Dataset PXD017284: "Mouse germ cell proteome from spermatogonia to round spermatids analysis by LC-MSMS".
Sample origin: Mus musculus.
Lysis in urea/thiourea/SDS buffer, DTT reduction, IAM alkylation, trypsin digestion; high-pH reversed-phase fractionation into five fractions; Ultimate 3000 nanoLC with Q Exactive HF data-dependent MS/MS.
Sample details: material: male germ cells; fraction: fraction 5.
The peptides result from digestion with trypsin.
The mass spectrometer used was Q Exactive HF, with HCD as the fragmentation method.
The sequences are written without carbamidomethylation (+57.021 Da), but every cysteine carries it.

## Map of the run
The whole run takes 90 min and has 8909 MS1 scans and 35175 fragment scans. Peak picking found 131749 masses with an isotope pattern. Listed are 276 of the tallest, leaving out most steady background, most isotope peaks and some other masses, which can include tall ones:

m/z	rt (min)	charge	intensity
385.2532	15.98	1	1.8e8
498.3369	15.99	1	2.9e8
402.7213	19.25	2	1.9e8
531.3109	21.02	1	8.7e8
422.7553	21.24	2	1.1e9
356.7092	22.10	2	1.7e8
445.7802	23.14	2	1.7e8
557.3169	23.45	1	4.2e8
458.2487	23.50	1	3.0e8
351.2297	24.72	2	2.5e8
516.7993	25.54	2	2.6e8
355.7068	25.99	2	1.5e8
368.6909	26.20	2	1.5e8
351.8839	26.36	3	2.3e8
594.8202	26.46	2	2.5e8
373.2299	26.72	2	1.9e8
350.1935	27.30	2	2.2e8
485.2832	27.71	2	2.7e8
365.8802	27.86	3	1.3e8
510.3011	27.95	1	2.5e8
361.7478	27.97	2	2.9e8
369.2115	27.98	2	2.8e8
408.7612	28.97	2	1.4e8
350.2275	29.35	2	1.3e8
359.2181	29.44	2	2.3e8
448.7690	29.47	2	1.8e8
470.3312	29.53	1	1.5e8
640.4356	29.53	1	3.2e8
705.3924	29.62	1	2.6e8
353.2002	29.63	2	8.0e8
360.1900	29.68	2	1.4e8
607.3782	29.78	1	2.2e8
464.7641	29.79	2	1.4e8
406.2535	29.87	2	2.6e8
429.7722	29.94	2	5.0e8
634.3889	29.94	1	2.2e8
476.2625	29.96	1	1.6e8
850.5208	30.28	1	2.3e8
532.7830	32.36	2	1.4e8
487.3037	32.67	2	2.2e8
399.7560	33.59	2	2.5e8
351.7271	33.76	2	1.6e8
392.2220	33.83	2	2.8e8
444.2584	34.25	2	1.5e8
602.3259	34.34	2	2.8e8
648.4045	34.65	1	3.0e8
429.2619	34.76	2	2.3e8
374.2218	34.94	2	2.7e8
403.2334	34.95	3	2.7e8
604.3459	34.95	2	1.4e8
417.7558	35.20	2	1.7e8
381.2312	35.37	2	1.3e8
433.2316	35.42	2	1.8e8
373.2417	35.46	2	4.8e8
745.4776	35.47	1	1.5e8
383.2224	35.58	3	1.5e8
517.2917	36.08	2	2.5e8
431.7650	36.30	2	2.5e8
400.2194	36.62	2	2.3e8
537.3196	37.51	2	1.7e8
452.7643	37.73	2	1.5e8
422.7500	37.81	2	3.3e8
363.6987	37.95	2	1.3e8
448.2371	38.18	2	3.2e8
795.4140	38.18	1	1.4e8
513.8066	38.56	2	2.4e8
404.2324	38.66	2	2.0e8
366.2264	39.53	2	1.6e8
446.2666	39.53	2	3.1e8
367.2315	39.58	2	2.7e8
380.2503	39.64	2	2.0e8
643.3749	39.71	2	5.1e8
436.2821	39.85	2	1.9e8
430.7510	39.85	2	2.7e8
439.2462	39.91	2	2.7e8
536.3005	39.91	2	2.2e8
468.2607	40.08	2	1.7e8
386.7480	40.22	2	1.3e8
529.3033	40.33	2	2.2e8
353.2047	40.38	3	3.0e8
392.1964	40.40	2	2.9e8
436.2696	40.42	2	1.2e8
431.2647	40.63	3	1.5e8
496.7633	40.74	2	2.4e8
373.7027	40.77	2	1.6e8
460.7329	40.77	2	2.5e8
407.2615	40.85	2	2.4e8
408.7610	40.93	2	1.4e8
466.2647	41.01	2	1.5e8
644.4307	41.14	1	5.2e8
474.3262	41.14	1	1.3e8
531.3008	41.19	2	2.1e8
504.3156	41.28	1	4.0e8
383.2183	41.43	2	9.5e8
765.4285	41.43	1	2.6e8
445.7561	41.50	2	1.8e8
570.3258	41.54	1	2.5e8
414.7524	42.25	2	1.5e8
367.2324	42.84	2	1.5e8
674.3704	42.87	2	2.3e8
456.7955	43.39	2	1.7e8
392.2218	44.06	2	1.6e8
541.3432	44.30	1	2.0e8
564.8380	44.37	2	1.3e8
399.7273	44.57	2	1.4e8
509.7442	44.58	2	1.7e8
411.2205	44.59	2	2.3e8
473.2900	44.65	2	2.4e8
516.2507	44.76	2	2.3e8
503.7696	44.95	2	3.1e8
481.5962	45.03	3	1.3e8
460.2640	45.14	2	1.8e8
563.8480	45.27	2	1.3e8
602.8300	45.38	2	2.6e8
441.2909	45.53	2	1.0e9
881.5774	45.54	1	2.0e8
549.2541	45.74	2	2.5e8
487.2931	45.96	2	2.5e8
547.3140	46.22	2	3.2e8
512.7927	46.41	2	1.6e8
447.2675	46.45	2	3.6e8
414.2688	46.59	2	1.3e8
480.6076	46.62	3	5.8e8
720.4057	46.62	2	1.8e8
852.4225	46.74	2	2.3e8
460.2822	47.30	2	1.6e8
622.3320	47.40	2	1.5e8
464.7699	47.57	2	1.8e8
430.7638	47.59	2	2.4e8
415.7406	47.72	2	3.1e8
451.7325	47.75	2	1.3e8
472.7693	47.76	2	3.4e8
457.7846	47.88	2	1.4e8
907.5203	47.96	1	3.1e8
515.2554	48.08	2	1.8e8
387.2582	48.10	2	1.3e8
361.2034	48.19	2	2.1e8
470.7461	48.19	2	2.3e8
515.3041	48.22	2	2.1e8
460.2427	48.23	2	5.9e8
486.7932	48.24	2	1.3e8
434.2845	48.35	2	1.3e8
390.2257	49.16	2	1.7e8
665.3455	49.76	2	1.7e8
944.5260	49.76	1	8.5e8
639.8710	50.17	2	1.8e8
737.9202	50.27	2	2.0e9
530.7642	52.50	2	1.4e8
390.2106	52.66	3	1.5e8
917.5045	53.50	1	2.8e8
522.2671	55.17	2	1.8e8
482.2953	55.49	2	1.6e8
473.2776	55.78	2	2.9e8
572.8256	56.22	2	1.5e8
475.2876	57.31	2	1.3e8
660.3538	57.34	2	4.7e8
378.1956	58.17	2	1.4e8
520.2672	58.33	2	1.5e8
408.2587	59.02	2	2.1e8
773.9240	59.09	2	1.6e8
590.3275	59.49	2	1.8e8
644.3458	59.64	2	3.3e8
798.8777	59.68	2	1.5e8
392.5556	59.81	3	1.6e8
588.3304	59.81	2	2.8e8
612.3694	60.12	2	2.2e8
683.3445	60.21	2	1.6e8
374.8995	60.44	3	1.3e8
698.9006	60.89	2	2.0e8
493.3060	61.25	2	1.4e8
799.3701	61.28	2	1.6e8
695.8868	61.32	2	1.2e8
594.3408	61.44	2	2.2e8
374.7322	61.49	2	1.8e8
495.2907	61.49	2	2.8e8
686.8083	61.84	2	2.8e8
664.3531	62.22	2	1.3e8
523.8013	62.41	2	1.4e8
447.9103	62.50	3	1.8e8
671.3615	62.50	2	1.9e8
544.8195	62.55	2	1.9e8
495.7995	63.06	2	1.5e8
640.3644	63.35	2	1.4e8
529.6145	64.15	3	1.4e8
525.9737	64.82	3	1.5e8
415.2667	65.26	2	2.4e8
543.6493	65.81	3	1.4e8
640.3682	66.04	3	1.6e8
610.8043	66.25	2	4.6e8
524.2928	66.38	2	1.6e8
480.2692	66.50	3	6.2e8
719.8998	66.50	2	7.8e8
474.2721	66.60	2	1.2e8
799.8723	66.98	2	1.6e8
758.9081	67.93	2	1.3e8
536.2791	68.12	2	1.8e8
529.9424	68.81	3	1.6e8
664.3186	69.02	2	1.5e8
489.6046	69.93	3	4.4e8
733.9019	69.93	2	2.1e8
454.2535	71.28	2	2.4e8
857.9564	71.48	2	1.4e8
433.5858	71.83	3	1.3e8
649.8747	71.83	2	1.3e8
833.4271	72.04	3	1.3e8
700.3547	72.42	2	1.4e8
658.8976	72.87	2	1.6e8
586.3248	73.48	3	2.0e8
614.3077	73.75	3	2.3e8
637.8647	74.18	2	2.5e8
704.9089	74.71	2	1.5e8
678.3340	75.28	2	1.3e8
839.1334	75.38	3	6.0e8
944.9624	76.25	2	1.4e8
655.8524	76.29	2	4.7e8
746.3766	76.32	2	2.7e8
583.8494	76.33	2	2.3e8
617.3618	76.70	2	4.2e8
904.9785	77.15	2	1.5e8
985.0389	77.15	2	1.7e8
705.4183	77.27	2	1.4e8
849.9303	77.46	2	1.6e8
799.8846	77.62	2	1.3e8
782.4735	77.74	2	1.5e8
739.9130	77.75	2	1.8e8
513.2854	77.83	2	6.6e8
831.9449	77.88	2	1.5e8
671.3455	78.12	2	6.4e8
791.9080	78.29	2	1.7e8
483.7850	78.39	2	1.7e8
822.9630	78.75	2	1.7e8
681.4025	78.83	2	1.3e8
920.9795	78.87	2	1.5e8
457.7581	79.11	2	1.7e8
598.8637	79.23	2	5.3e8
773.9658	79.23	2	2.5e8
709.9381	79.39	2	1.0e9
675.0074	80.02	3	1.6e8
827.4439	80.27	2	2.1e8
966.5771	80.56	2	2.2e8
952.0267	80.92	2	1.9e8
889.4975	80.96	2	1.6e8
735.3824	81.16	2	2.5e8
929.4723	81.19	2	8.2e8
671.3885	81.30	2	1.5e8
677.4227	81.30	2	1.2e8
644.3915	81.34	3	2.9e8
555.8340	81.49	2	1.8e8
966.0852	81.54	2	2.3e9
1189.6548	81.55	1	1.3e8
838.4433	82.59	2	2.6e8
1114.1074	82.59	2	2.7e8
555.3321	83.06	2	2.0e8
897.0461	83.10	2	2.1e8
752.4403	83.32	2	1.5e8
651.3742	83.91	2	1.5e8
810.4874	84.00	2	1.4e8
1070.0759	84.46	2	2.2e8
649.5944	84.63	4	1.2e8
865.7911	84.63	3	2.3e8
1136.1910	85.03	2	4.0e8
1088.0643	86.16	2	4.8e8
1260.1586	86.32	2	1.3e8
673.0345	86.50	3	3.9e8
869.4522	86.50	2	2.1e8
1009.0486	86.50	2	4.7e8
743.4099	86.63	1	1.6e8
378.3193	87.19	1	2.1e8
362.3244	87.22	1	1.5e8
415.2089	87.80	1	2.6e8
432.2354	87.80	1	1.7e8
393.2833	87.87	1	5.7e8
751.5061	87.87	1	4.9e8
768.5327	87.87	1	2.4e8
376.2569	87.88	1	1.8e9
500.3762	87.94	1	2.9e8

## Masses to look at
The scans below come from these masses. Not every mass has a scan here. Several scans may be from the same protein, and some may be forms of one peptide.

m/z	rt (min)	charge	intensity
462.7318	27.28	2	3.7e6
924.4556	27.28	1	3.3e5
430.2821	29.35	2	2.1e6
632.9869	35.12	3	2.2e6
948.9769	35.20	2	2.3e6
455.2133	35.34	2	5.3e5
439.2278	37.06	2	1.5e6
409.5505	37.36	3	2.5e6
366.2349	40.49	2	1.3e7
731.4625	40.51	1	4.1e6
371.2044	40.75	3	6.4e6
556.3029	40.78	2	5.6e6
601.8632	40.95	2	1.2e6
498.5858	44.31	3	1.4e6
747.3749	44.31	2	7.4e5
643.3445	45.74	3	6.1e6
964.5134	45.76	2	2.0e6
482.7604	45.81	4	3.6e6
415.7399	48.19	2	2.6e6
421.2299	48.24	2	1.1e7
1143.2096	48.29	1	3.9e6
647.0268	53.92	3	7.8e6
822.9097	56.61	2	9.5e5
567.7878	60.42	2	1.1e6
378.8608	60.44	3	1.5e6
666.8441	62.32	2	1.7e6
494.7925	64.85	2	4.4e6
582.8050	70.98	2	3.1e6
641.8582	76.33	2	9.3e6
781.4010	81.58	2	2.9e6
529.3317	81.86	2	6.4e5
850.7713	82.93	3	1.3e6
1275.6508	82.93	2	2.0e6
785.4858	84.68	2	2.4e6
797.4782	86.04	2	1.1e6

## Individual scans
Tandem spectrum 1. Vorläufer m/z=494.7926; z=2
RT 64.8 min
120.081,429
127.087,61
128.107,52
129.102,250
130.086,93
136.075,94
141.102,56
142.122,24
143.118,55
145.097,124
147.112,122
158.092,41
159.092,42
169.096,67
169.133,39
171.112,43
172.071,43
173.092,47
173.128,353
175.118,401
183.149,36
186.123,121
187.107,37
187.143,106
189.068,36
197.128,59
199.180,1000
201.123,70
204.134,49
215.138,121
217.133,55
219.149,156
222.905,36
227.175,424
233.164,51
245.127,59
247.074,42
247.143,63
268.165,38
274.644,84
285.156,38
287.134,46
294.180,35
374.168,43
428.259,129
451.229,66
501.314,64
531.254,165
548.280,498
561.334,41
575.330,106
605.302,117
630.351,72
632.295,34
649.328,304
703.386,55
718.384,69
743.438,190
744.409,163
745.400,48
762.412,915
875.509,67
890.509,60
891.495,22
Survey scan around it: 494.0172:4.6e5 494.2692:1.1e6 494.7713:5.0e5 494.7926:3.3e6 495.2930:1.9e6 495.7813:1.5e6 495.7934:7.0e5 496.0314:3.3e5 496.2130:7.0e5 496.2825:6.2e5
Top candidate: LILTPFER
Conf.: almost certain, 99%
Protein: Large subunit GTPase 1 homolog (Lsg1, Q3UM18)
Fragment annotation: imm F 120.081, y1-NH3 158.092, y1 175.118, internal-LT-CO 187.143, internal-LT-H2O 197.128, a2 199.180, internal-LT 215.138, internal-PF-CO 217.133, b2 227.175, internal-PF 245.127, y4^2+ 274.644, y2-NH3 287.134, internal-PFE 374.168, y3 451.229, y4-NH3 531.254, y4 548.280, y5 649.328, y6 762.412

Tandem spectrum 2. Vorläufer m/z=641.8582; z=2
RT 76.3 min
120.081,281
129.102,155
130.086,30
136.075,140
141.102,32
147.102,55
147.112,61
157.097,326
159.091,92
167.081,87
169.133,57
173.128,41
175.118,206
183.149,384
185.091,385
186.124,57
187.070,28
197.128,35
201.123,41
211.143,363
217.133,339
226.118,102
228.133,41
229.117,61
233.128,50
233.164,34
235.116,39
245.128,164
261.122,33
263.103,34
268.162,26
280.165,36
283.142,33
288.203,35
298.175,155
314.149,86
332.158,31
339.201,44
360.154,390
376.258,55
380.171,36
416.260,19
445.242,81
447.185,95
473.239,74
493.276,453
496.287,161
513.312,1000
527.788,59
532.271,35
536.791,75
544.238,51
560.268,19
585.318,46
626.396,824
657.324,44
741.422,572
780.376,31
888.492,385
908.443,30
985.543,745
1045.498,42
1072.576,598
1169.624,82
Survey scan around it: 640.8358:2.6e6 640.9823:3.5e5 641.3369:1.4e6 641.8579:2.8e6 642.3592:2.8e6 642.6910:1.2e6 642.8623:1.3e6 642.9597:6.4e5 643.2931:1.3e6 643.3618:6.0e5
Top candidate: LPSPFDIPQIR
Conf.: almost certain, 99%
Protein: Meiotic recombination protein REC8 homolog (Rec8, Q8C5S7)
Fragment annotation: imm F 120.081, internal-PS-CO 157.097, internal-PS-H2O 167.081, y1 175.118, a2 183.149, internal-PS 185.091, internal-DI-CO 201.123, b2 211.143, internal-PF-CO 217.133, internal-PQ 226.118, internal-DI 229.117, internal-PF 245.128, internal-FD 263.103, b3-H2O 280.165, y2 288.203, b3 298.175, internal-SPF-H2O 314.149, internal-SPF 332.158, internal-IPQ 339.201, internal-PFD 360.154, y3 416.260, internal-SPFD 447.185, internal-PFDI 473.239, y8^2+ 493.276, y4-NH3 496.287, y4 513.312, y9-H2O^2+ 527.788, y9^2+ 536.791, internal-PSPFD 544.238, y10^2+ 585.318, y5 626.396, b6 657.324, y6 741.422, y7 888.492, y8 985.543, y9 1072.576, y10 1169.624

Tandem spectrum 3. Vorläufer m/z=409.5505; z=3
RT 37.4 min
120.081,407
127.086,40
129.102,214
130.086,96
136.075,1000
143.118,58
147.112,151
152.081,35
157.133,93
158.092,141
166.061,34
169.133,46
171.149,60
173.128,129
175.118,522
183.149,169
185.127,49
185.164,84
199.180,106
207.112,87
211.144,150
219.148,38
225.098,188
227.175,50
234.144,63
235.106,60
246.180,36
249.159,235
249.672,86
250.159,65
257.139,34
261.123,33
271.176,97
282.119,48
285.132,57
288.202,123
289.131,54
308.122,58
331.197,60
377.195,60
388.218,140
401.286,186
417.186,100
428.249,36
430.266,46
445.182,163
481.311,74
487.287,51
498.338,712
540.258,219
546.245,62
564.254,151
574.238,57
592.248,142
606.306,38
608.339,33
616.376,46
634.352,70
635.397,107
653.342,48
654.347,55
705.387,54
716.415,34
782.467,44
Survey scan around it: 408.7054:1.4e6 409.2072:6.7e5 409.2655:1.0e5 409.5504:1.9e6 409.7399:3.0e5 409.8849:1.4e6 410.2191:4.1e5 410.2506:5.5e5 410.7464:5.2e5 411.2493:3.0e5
Top candidate: HSGYFHPLLR
Conf.: almost certain, 99%
Protein: Delta-aminolevulinic acid dehydratase (Alad, P10518)
Fragment annotation: imm F 120.081, imm Y 136.075, y1-NH3 158.092, y1 175.118, internal-PL-CO 183.149, internal-LL-CO 199.180, internal-PL 211.144, b2 225.098, internal-LL 227.175, y4^2+ 249.672, internal-FH-CO 257.139, y2-NH3 271.176, b3 282.119, internal-FH 285.132, y2 288.202, internal-SGY 308.122, y3 401.286, a4 417.186, b4 445.182, y4-NH3 481.311, y4 498.338, a5 564.254, b5-H2O 574.238, b5 592.248, y5 635.397, y6 782.467

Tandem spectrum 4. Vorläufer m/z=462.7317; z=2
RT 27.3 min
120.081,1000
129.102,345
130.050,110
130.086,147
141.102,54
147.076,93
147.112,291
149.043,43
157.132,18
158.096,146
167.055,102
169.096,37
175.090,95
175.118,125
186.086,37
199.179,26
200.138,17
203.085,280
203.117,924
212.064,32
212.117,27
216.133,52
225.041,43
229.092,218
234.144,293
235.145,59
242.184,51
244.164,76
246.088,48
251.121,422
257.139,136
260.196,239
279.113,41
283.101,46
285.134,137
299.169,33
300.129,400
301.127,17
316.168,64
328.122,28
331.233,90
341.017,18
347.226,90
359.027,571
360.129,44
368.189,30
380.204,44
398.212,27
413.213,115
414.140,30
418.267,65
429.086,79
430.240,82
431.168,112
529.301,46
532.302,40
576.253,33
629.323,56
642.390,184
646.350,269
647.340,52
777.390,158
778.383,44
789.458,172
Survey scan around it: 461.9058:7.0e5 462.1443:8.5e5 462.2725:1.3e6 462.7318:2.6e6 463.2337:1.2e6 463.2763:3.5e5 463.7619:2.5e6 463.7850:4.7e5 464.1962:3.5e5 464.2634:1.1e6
Top candidate: FMNNAISK
Conf.: almost certain, 99%
Protein: Zinc finger CCHC domain-containing protein 8 (Zcchc8, Q9CYA6)
Fragment annotation: imm F 120.081, y1-H2O 129.102, y1-NH3 130.086, y1 147.112, y2-H2O 216.133, y2 234.144, a2 251.121, b2 279.113, internal-NAI 299.169, internal-NNA 300.129, y3 347.226, internal-NNAI 413.213, y4 418.267, internal-MNNA 431.168, y5 532.302, y6-NH3 629.323, y6 646.350, y7 777.390

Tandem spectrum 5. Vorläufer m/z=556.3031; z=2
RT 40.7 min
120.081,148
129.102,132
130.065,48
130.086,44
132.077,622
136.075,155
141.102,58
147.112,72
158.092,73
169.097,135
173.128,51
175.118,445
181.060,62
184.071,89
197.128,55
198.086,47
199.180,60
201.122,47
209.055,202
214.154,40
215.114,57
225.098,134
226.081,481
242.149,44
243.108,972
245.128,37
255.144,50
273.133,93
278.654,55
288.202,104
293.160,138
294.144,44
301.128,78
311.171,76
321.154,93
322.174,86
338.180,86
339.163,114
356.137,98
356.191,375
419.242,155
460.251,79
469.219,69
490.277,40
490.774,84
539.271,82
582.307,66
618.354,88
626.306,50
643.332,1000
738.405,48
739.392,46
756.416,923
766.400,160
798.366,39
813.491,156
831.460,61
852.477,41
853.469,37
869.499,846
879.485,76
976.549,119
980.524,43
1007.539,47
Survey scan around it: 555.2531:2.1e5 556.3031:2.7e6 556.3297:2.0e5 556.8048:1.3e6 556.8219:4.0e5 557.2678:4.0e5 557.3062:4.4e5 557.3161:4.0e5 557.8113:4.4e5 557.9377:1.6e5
Top candidate: NQLISHMLR
Conf.: almost certain, 99%
Protein: Palmitoyltransferase ZDHHC13 (Zdhhc13, Q9CWU2)
Fragment annotation: y1-NH3 158.092, internal-IS-CO 173.128, y1 175.118, internal-IS 201.122, internal-QL-CO 214.154, a2 215.114, b2-H2O 225.098, b2-NH3 226.081, internal-QL 242.149, b2 243.108, y4^2+ 278.654, y2 288.202, y5^2+ 322.174, b3-H2O 338.180, b3-NH3 339.163, internal-SHM 356.137, b3 356.191, y3 419.242, internal-ISHM 469.219, y8-H2O^2+ 490.277, y8-NH3^2+ 490.774, y4-NH3 539.271, y5-NH3 626.306, y5 643.332, y6-H2O 738.405, y6-NH3 739.392, y6 756.416, y7-NH3 852.477, y7 869.499, y8-NH3 980.524

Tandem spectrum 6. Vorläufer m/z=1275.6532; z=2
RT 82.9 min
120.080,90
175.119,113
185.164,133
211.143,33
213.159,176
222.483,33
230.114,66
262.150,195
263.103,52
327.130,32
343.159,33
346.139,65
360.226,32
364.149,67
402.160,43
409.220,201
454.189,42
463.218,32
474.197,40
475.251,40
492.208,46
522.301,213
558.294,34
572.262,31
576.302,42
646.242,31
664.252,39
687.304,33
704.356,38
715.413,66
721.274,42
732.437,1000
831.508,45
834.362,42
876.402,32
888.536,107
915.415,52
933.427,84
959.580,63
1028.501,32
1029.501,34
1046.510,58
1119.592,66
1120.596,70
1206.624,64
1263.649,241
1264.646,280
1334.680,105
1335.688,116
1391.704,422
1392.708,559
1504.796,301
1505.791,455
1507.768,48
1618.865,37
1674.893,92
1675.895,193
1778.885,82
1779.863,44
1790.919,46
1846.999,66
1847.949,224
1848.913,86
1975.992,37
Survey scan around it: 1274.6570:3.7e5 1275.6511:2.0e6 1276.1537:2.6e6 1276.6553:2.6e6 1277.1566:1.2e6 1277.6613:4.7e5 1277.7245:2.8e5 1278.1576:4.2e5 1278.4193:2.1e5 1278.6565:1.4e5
Top candidate: IVFDTQGDGILGAGSCAGVPILFSR
Conf.: almost certain, 99%
Protein: Nuclear pore complex protein Nup133 (Nup133, Q8R0G9)
Fragment annotation: imm F 120.080, y1 175.119, a2 185.164, internal-PI 211.143, b2 213.159, internal-TQ 230.114, y2 262.150, internal-FD 263.103, internal-GDGI 343.159, internal-FDT-H2O 346.139, b3 360.226, internal-FDT 364.149, internal-DTQG 402.160, y3 409.220, internal-VFDT 463.218, b4 475.251, internal-FDTQ 492.208, y4 522.301, b5-H2O 558.294, b5 576.302, b6 704.356, y6-NH3 715.413, y6 732.437, y7 831.508, b8 876.402, y8 888.536, b9-H2O 915.415, b9 933.427, b10-H2O 1028.501, b10-H2O M+1 1029.501, b10 1046.510, y10 1119.592, y10 M+1 1120.596, y11 1206.624, y12 1263.649, y12 M+1 1264.646, y13 1334.680, y13 M+1 1335.688, y14 1391.704, y14 M+1 1392.708, y15 1504.796, y15 M+1 1505.791, y17 1674.893

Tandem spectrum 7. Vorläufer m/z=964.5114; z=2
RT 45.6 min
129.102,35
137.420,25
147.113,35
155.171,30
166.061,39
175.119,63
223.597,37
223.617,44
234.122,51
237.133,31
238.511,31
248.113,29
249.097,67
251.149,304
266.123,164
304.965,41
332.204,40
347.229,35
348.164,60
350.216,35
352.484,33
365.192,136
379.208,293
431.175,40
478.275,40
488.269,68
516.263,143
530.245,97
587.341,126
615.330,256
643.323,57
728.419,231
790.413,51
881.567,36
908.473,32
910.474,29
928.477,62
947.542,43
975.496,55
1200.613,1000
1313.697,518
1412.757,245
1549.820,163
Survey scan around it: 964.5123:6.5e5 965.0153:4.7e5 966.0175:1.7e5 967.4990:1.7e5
Top candidate: IHQHVLPQGQGMLSGIGR
Conf.: highly likely, 90%
Protein: Nuclear pore complex protein Nup133 (Nup133, Q8R0G9)
Fragment annotation: y1 175.119, internal-HV 237.133, b2 251.149, internal-HQ 266.123, internal-HVL 350.216, internal-QHV 365.192, b3 379.208, internal-QHVL 478.275, a4 488.269, b4 516.263, a5 587.341, b5 615.330, b6 728.419, y8 790.413, y10 975.496, y12 1200.613, y13 1313.697, y14 1412.757, y15 1549.820

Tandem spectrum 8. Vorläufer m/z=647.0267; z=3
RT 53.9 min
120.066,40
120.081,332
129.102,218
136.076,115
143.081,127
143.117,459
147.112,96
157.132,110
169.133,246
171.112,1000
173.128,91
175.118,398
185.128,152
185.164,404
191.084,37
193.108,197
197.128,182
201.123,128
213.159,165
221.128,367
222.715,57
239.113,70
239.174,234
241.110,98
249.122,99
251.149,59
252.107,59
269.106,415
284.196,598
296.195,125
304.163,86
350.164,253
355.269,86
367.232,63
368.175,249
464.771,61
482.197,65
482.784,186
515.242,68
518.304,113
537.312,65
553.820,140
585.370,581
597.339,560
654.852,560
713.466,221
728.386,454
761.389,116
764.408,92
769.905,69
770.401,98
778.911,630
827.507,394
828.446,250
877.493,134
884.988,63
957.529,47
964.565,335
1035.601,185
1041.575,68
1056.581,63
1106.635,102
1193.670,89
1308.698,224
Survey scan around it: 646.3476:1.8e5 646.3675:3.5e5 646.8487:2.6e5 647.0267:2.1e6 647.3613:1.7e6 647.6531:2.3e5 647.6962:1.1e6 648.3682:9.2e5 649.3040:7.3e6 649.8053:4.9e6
Top candidate: VALVTFN(deam)SAAHNKPSLIR
Conf.: almost certain, 99%
Protein: Cullin-associated NEDD8-dissociated protein 1 (Cand1, Q6ZQ38)
Fragment annotation: imm F 120.081, internal-AA 143.081, a2 143.117, internal-AL-CO 157.132, b2 171.112, internal-VT-CO 173.128, y1 175.118, internal-AL 185.128, internal-LV-CO 185.164, internal-VT 201.123, internal-LV 213.159, internal-TF-CO 221.128, internal-TF 249.122, internal-HN 252.107, b3 284.196, y8^2+ 482.784, y9^2+ 518.304, y10^2+ 553.820, y5 585.370, y11^2+ 597.339, y12^2+ 654.852, y6 713.466, y13^2+ 728.386, b15-NH3^2+ 761.389, b15^2+ 769.905, y14-NH3^2+ 770.401, y14^2+ 778.911, y7 827.507, y15^2+ 828.446, y16^2+ 884.988, y8 964.565, y9 1035.601, y10 1106.635, y11 1193.670, y12 1308.698

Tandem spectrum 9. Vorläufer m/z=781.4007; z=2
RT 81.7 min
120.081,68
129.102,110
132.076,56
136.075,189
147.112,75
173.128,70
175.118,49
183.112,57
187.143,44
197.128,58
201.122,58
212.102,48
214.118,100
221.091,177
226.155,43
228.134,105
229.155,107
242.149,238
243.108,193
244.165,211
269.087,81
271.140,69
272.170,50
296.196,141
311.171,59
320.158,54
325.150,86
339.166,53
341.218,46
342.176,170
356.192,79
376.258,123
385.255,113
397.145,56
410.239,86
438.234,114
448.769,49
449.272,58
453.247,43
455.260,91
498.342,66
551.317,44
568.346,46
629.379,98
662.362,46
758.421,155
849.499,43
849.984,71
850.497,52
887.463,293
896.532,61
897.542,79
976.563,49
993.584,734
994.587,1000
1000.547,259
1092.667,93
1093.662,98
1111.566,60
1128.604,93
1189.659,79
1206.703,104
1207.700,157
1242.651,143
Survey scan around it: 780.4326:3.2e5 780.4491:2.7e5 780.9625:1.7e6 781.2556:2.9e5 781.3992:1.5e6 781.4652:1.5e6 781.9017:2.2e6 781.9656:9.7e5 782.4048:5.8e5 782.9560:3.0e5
Top candidate: YGVNQLEEMLRPL
Conf.: almost certain, 99%
Protein: Delta-aminolevulinic acid dehydratase (Alad, P10518)
Fragment annotation: imm Y 136.075, b2 221.091, y2 229.155, internal-GVN 271.140, b3 320.158, internal-VNQ 342.176, internal-NQL 356.192, y3 385.255, internal-VNQL 455.260, y4 498.342, y5 629.379, y11-H2O^2+ 662.362, y6 758.421, y7 887.463, y8 1000.547, y9 1128.604, y10 1242.651

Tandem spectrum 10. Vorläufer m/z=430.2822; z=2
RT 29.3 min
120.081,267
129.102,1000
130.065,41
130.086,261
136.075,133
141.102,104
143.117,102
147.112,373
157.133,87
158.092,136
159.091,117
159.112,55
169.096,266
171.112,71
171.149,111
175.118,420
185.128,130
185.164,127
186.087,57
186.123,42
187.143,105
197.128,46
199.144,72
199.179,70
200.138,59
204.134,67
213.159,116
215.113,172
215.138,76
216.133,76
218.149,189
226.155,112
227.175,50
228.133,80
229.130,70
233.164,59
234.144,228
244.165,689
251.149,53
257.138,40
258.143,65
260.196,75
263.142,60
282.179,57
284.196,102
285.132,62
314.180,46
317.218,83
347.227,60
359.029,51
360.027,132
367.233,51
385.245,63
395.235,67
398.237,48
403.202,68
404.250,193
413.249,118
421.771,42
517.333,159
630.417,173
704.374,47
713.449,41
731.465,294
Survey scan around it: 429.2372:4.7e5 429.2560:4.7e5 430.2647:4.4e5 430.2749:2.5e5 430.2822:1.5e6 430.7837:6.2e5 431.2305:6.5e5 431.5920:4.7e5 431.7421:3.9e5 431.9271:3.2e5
Top candidate: KTLLGLSK
Conf.: almost certain, 99%
Protein: Nuclear pore complex protein Nup133 (Nup133, Q8R0G9)
Fragment annotation: y1-H2O 129.102, y1-NH3 130.086, y1 147.112, y2-H2O 216.133, y2 234.144, internal-GLS 258.143, internal-LLG 284.196, y3 347.227, internal-TLLG 385.245, y4 404.250, p-NH3^2+ 421.771, y5 517.333, y6 630.417, b7 713.449, y7 731.465

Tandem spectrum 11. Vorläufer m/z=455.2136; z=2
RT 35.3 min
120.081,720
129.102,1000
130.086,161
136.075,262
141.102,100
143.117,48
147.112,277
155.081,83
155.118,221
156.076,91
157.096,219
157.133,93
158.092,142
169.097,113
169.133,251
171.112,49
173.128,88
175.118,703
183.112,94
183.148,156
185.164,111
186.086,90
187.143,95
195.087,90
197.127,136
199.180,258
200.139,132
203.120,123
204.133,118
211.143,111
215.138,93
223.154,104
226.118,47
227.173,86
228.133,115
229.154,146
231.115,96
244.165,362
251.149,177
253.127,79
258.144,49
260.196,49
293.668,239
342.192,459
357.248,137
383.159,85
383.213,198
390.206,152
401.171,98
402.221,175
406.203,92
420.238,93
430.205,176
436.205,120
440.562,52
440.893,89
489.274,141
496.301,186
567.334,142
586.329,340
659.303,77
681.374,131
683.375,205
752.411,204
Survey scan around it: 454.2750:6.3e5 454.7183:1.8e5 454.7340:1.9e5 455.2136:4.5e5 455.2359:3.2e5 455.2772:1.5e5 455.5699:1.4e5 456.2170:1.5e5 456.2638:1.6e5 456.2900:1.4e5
Top candidate: no reliable match

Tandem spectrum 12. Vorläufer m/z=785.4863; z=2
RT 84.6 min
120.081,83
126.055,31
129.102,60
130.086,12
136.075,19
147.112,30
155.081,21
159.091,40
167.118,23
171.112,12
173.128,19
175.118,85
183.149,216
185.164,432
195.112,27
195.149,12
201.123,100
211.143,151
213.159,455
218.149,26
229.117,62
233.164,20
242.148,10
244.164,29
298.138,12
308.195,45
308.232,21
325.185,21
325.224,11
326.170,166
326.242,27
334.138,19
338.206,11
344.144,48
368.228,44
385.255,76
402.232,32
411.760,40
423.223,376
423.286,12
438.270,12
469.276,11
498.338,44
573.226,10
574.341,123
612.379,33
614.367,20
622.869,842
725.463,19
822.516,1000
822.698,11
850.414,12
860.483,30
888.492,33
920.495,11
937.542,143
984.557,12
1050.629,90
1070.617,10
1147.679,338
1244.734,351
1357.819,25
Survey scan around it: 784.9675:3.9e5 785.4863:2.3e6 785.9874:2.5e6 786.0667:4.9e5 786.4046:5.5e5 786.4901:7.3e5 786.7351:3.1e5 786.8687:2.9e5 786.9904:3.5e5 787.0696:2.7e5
Top candidate: LVLPPLDPLNLPLR
Conf.: almost certain, 99%
Protein: Superkiller complex protein 2 (Skic2, Q6NZR5)
Fragment annotation: internal-PP-CO 167.118, y1 175.118, internal-LP-CO 183.149, a2 185.164, internal-PP 195.112, b2-H2O 195.149, internal-LD-CO 201.123, internal-LP 211.143, b2 213.159, internal-LD 229.117, internal-LPP 308.195, b3-H2O 308.232, internal-PLN 325.185, internal-PLD 326.170, b3 326.242, y3-NH3 368.228, y3 385.255, y7^2+ 411.760, internal-PPLD 423.223, internal-PLNL 438.270, y8^2+ 469.276, y4 498.338, y10^2+ 574.341, y5 612.379, y11^2+ 622.869, y6 725.463, y7 822.516, y8 937.542, y9 1050.629, y10 1147.679, y11 1244.734, y12 1357.819

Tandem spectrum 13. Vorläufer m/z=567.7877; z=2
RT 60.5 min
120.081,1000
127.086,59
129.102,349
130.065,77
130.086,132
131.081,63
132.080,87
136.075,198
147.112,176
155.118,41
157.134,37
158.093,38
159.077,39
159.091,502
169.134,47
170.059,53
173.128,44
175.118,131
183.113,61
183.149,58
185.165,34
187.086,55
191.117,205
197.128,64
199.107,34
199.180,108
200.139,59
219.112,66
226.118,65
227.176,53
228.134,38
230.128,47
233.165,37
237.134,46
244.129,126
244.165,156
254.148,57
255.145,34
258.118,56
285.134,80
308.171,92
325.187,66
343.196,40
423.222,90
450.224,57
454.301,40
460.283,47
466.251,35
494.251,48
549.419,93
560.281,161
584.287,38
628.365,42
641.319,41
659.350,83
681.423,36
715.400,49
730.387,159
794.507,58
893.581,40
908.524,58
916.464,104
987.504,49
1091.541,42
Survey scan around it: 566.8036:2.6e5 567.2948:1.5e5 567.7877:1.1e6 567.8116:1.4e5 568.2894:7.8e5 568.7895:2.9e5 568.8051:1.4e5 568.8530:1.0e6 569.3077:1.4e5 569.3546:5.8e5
Top candidate: FAWAVHFEK
Conf.: almost certain, 99%
Protein: Large subunit GTPase 1 homolog (Lsg1, Q3UM18)
Fragment annotation: imm F 120.081, y1-H2O 129.102, y1-NH3 130.086, y1 147.112, imm W 159.091, a2 191.117, b2 219.112, internal-VH 237.134, internal-HF 285.134, internal-AVH 308.171, y3 423.222, y7-NH3^2+ 450.224, y8^2+ 494.251, y4 560.281, y5 659.350, y6 730.387, y7 916.464, y8 987.504

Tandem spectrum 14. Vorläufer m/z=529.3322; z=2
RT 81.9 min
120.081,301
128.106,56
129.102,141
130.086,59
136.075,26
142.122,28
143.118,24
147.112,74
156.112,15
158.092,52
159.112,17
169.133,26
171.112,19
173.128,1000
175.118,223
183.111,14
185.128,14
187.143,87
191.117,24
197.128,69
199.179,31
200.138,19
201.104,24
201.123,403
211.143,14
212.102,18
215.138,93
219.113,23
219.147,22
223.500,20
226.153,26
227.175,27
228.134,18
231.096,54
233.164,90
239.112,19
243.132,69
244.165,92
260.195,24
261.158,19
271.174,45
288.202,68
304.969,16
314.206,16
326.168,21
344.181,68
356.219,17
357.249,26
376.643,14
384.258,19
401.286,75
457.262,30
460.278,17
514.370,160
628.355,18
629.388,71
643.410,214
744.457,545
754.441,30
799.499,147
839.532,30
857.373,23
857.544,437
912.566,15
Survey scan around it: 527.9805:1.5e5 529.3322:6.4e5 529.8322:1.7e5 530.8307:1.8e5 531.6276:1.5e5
Top candidate: ELTLSLLLR
Conf.: almost certain, 99%
Protein: Protein O-mannosyl-transferase TMEM260 (Tmem260, Q8BMD6)
Fragment annotation: y1-NH3 158.092, y1 175.118, a2 215.138, b2 243.132, y2-NH3 271.174, y2 288.202, b3-H2O 326.168, b3 344.181, y3-NH3 384.258, y3 401.286, b4 457.262, y4 514.370

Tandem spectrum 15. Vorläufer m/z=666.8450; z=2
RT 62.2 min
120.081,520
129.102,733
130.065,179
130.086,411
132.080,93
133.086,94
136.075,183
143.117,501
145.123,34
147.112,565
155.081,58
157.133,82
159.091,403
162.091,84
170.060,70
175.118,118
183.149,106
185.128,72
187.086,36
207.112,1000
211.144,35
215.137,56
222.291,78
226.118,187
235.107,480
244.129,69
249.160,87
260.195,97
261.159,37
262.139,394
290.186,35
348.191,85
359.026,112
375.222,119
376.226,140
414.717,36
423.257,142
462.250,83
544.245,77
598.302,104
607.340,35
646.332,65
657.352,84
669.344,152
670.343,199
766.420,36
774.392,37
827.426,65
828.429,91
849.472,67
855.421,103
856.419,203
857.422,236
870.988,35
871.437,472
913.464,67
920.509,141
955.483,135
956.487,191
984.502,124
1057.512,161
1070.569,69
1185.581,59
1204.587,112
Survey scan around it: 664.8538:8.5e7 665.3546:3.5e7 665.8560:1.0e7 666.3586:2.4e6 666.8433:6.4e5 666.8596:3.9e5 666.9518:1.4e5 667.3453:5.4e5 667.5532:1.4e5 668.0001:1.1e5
Top candidate: KFWPQEVWGR
Conf.: highly likely, 90%
Protein: Squalene synthase (Fdft1, P53798)
Fragment annotation: imm F 120.081, imm W 159.091, y1 175.118, b3 462.250, y5 646.332, b5-H2O 669.344, b5-NH3 670.343, y6 774.392, y7 871.437, y8 1057.512, y9 1204.587

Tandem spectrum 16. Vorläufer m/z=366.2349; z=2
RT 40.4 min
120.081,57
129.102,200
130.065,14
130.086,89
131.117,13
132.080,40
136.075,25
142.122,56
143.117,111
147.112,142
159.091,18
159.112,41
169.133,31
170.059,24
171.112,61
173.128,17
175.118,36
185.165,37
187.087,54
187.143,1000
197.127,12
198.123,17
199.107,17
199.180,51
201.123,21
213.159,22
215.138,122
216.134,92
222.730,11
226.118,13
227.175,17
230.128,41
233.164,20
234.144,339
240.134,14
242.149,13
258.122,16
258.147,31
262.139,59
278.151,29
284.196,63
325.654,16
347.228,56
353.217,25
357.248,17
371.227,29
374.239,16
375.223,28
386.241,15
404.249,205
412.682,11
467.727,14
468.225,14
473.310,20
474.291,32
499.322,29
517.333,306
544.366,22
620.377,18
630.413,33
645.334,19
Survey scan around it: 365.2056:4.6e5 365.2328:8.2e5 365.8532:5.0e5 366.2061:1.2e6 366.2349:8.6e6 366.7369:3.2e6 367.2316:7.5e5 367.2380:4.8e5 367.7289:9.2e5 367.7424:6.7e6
Against scan 10, the neutral mass is about 128.09 Da lighter. Shared peaks include that scan's y1, y2, y3, y4, y5 and y6.
Top candidate: TLLGLSK
Conf.: almost certain, 99%
Protein: Nuclear pore complex protein Nup133 (Nup133, Q8R0G9)
Fragment annotation: y1-H2O 129.102, y1-NH3 130.086, internal-LG-CO 143.117, y1 147.112, internal-LG 171.112, internal-LS-CO 173.128, a2 187.143, b2-H2O 197.127, internal-LL-CO 199.180, internal-LS 201.123, b2 215.138, y2-H2O 216.134, internal-LL 227.175, y2 234.144, internal-LLG 284.196, y3 347.228, internal-LGLS 371.227, y4-H2O 386.241, y4 404.249, y5-H2O 499.322, y5 517.333, y6 630.413

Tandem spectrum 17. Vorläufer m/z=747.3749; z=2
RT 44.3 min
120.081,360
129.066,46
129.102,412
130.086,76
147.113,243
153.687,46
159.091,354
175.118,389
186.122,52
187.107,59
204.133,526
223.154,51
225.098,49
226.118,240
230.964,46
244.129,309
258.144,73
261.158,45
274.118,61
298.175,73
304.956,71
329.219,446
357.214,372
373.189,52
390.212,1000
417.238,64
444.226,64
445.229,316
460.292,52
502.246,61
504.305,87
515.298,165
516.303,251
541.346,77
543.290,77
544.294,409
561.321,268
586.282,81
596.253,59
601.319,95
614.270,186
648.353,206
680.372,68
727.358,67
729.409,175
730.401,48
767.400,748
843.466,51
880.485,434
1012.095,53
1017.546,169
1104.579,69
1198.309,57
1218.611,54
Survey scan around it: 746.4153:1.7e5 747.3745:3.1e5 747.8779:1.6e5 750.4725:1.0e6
Top candidate: AGFGGSHISGYATLR
Conf.: almost certain, 99%
Protein: Ras association (RalGDS/AF-6) and pleckstrin homology domains 1 (Raph1, F2Z3U3)
Fragment annotation: imm F 120.081, b2 129.066, y1 175.118, internal-ISG 258.144, y4 460.292, b7-H2O 596.253, b7 614.270, y6 680.372, b8 727.358, y7 767.400, y8 880.485, y9 1017.546, y10 1104.579, y12 1218.611

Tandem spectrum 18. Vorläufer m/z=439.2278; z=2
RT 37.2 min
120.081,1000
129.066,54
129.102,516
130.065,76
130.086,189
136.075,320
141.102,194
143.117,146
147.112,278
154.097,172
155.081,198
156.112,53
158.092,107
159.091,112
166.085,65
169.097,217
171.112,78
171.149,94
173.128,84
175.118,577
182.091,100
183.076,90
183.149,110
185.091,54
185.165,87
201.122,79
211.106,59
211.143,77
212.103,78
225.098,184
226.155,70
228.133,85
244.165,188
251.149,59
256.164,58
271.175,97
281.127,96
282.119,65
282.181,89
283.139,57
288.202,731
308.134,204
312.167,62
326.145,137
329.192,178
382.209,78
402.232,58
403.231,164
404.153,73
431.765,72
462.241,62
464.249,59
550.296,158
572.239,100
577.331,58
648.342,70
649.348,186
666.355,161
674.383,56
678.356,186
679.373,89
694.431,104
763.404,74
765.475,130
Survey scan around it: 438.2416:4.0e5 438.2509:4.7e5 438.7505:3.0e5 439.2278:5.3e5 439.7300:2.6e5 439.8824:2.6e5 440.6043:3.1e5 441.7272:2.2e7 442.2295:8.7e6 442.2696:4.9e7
Top candidate: QAGAFDLR
Conf.: almost certain, 99%
Protein: Delta-aminolevulinic acid dehydratase (Alad, P10518)
Fragment annotation: imm F 120.081, y1-NH3 158.092, y1 175.118, b2-H2O 182.091, b2-NH3 183.076, y2-NH3 271.175, y2 288.202, y3 403.231, y4 550.296, b6-H2O 572.239, y6 678.356

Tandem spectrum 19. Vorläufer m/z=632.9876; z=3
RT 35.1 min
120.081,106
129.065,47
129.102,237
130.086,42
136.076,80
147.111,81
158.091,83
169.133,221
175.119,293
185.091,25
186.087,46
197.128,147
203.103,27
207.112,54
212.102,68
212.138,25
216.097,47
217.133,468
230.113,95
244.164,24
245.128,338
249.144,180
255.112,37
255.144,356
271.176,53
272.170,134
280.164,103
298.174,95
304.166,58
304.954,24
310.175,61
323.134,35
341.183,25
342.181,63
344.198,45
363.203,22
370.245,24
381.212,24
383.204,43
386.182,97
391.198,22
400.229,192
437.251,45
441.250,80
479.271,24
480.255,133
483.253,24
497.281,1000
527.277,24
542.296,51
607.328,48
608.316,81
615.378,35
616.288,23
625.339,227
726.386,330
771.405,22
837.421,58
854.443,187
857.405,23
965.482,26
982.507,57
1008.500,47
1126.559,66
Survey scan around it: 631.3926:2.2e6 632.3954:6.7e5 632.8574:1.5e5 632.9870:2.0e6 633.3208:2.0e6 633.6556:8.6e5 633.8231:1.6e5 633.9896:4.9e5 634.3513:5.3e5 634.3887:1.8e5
Top candidate: PFPVTTQGSQQTQPPQR
Conf.: almost certain, 99%
Protein: Poly(A) polymerase alpha (Papola, Q61183)
Fragment annotation: imm F 120.081, y1-NH3 158.091, internal-PV-CO 169.133, y1 175.119, internal-TT-H2O 185.091, internal-QG 186.087, internal-PV 197.128, internal-TT 203.103, internal-TQ-H2O 212.102, internal-SQ 216.097, a2 217.133, internal-TQ 230.113, b2 245.128, y4^2+ 249.144, internal-PVT-H2O 280.164, internal-PVT 298.174, b3 342.181, internal-FPV 344.198, y3-NH3 383.204, y3 400.229, b4 441.250, y4-H2O 479.271, y4-NH3 480.255, y4 497.281, internal-PVTTQ 527.277, b5 542.296, y5-NH3 608.316, y5 625.339, y6 726.386, b7 771.405, y7-NH3 837.421, y7 854.443, y8-NH3 965.482, y8 982.507, y10 1126.559

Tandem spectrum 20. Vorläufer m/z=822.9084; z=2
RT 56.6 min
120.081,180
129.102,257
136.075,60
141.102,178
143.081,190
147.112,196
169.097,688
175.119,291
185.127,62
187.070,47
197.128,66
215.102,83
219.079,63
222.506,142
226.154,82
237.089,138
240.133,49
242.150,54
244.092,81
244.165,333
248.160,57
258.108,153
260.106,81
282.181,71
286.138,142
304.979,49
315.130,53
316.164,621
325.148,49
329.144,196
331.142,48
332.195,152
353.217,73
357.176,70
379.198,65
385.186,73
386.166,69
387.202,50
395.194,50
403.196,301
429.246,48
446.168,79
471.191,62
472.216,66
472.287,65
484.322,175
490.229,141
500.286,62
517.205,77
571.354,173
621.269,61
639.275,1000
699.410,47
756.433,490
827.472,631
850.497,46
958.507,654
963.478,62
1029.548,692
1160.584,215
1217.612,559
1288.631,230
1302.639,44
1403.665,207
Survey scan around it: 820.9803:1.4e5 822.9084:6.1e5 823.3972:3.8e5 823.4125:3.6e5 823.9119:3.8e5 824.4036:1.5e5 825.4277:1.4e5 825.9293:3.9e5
Top candidate: AAVDAGMAMAGQSPVLR
Conf.: almost certain, 99%
Protein: Polypyrimidine tract-binding protein 1 (Ptbp1, P17225)
Fragment annotation: b2 143.081, y1 175.119, internal-DA 187.070, internal-PV 197.128, internal-VD 215.102, b3 242.150, internal-DAG 244.092, internal-AGM 260.106, internal-AVD 286.138, internal-AGMA 331.142, b4 357.176, y4 484.322, y5 571.354, y6 699.410, y7 756.433, y8 827.472, y9 958.507, y10 1029.548, y11 1160.584, y12 1217.612, y13 1288.631, y14 1403.665

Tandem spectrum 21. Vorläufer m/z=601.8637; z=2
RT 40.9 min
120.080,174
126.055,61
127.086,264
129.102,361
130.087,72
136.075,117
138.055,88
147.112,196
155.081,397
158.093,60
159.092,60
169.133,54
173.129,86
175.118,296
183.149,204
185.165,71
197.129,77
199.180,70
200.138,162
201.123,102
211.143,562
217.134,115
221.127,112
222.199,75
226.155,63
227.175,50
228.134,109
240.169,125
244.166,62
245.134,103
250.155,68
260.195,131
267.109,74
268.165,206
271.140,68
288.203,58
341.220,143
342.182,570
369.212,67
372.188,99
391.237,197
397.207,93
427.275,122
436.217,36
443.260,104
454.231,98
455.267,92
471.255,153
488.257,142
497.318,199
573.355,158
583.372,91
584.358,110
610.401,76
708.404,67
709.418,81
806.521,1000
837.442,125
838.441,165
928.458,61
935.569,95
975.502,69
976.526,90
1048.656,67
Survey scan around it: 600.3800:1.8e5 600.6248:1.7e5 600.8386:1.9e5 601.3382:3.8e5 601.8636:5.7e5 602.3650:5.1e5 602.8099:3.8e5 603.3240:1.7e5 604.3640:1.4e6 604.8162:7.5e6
Top candidate: GPLEPVLPKPR
Conf.: almost certain, 99%
Protein: RanBP-type and C3HC4-type zinc finger-containing protein 1 (Rbck1, Q9WUB0)
Fragment annotation: a2 127.086, b2 155.081, y1-NH3 158.093, y1 175.118, a3 240.169, b3-H2O 250.155, b3 268.165, a4 369.212, b4 397.207, y4 497.318, y10^2+ 573.355, y5 610.401, y7 806.521, y8 935.569, y9 1048.656

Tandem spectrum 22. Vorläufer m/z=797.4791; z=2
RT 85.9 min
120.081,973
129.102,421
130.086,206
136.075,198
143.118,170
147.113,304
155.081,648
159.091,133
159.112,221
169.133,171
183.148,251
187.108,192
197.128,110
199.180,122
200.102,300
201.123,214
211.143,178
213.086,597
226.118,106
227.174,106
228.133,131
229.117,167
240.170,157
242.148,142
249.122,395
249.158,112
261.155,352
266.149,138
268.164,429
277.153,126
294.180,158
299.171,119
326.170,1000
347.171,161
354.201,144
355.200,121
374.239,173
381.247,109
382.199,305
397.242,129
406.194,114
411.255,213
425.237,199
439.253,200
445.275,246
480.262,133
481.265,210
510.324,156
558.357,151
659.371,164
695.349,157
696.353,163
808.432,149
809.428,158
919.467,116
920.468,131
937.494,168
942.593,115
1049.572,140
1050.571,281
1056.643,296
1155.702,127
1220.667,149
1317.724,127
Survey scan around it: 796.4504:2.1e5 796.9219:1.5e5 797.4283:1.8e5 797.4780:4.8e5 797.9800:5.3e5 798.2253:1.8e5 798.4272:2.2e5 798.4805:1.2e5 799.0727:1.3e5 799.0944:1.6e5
Top candidate: LPDLVNSAILLALNK
Conf.: almost certain, 99%
Protein: Nuclear pore complex protein Nup133 (Nup133, Q8R0G9)
Fragment annotation: y1-H2O 129.102, y1-NH3 130.086, y1 147.113, a2 183.148, b2 211.143, y2 261.155, internal-ALN 299.171, b3 326.170, y3 374.239, internal-PDLV 425.237, b4 439.253, y4 445.275, y5 558.357, y9 942.593, y10 1056.643, y11 1155.702
Probably mixed in: FEPGILQLSQWFK/2 at m/z 796.92, with y2 294.180, y3 480.262, y5 695.349, y6 808.432, y8 1049.572

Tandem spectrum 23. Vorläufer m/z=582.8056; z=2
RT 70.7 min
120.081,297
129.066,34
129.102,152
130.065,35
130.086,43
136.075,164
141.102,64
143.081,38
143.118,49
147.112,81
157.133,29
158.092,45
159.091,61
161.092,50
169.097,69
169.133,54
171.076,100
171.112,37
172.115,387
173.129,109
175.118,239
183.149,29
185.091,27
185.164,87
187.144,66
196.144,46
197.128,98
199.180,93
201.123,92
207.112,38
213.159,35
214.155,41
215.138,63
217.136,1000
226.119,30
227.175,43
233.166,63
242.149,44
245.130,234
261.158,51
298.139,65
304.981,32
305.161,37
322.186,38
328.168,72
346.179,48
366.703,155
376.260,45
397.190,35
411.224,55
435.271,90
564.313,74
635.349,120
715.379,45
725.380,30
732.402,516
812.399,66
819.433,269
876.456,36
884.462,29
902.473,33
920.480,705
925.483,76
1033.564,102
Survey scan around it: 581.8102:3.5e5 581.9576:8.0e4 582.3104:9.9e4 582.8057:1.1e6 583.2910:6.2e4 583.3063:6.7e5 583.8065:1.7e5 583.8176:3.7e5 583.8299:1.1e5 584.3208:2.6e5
Top candidate: MLTSPAELFR
Conf.: almost certain, 99%
Protein: Meiotic recombination protein REC8 homolog (Rec8, Q8C5S7)
Fragment annotation: imm F 120.081, internal-PA-CO 141.102, y1-NH3 158.092, internal-PA 169.097, y1 175.118, internal-SP 185.091, internal-LT-CO 187.144, internal-LT-H2O 197.128, internal-LT 215.138, a2 217.136, internal-LF-CO 233.166, b2 245.130, internal-LF 261.158, internal-PAE 298.139, y2-NH3 305.161, y2 322.186, b3-H2O 328.168, b3 346.179, y6^2+ 366.703, internal-PAEL 411.224, y3 435.271, y4 564.313, y5 635.349, y6-NH3 715.379, y6 732.402, y7 819.433, y8-H2O 902.473, y8 920.480, y9 1033.564

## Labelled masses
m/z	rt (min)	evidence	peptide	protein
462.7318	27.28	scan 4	FMNNAISK	Zcchc8
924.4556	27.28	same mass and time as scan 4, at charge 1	FMNNAISK	Zcchc8
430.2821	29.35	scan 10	KTLLGLSK	Nup133
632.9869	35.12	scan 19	PFPVTTQGSQQTQPPQR	Papola
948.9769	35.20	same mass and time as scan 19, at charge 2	PFPVTTQGSQQTQPPQR	Papola
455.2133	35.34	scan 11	unassigned	-
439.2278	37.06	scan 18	QAGAFDLR	Alad
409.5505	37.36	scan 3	HSGYFHPLLR	Alad
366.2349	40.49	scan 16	TLLGLSK	Nup133
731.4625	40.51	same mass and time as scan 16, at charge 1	TLLGLSK	Nup133
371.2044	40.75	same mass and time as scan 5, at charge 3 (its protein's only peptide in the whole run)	NQLISHMLR	Zdhhc13 (rests on one peptide)
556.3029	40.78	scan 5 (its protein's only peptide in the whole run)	NQLISHMLR	Zdhhc13 (rests on one peptide)
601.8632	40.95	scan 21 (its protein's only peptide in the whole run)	GPLEPVLPKPR	Rbck1 (rests on one peptide)
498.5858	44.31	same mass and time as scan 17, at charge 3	AGFGGSHISGYATLR	Raph1
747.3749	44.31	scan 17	AGFGGSHISGYATLR	Raph1
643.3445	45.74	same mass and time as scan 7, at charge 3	IHQHVLPQGQGMLSGIGR	Nup133
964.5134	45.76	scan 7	IHQHVLPQGQGMLSGIGR	Nup133
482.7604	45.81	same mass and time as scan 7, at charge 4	IHQHVLPQGQGMLSGIGR	Nup133
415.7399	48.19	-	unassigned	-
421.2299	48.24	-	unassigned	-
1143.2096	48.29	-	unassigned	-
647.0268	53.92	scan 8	VALVTFN(deam)SAAHNKPSLIR	Cand1
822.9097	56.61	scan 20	AAVDAGMAMAGQSPVLR	Ptbp1
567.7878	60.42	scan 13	FAWAVHFEK	Lsg1
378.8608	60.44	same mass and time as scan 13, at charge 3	FAWAVHFEK	Lsg1
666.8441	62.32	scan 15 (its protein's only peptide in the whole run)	KFWPQEVWGR	Fdft1 (rests on one peptide)
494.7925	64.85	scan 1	LILTPFER	Lsg1
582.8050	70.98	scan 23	MLTSPAELFR	Rec8
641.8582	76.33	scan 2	LPSPFDIPQIR	Rec8
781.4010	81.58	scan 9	YGVNQLEEMLRPL	Alad
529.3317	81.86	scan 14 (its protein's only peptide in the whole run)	ELTLSLLLR	Tmem260 (rests on one peptide)
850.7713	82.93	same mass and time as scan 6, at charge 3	IVFDTQGDGILGAGSCAGVPILFSR	Nup133
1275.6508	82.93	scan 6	IVFDTQGDGILGAGSCAGVPILFSR	Nup133
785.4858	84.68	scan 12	LVLPPLDPLNLPLR	Skic2
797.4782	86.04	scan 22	LPDLVNSAILLALNK	Nup133

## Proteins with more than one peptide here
- Scans 1 and 13: 2 peptides of Large subunit GTPase 1 homolog (Lsg1, Q3UM18). These scans cover residues 152-159 and 223-231 of its 644 residues.
- Scans 2 and 23: 2 peptides of Meiotic recombination protein REC8 homolog (Rec8, Q8C5S7). These scans cover residues 147-157 and 382-391 of its 591 residues.
- Scans 3, 9 and 18: 3 peptides of Delta-aminolevulinic acid dehydratase (Alad, P10518). These scans cover residues 8-17, 56-68 and 290-297 of its 330 residues.
- Scans 6, 7, 10, 16 and 22: 5 peptides of Nuclear pore complex protein Nup133 (Nup133, Q8R0G9). These scans cover residues 239-256, 441-465, 659-673 and 967-974 of its 1155 residues.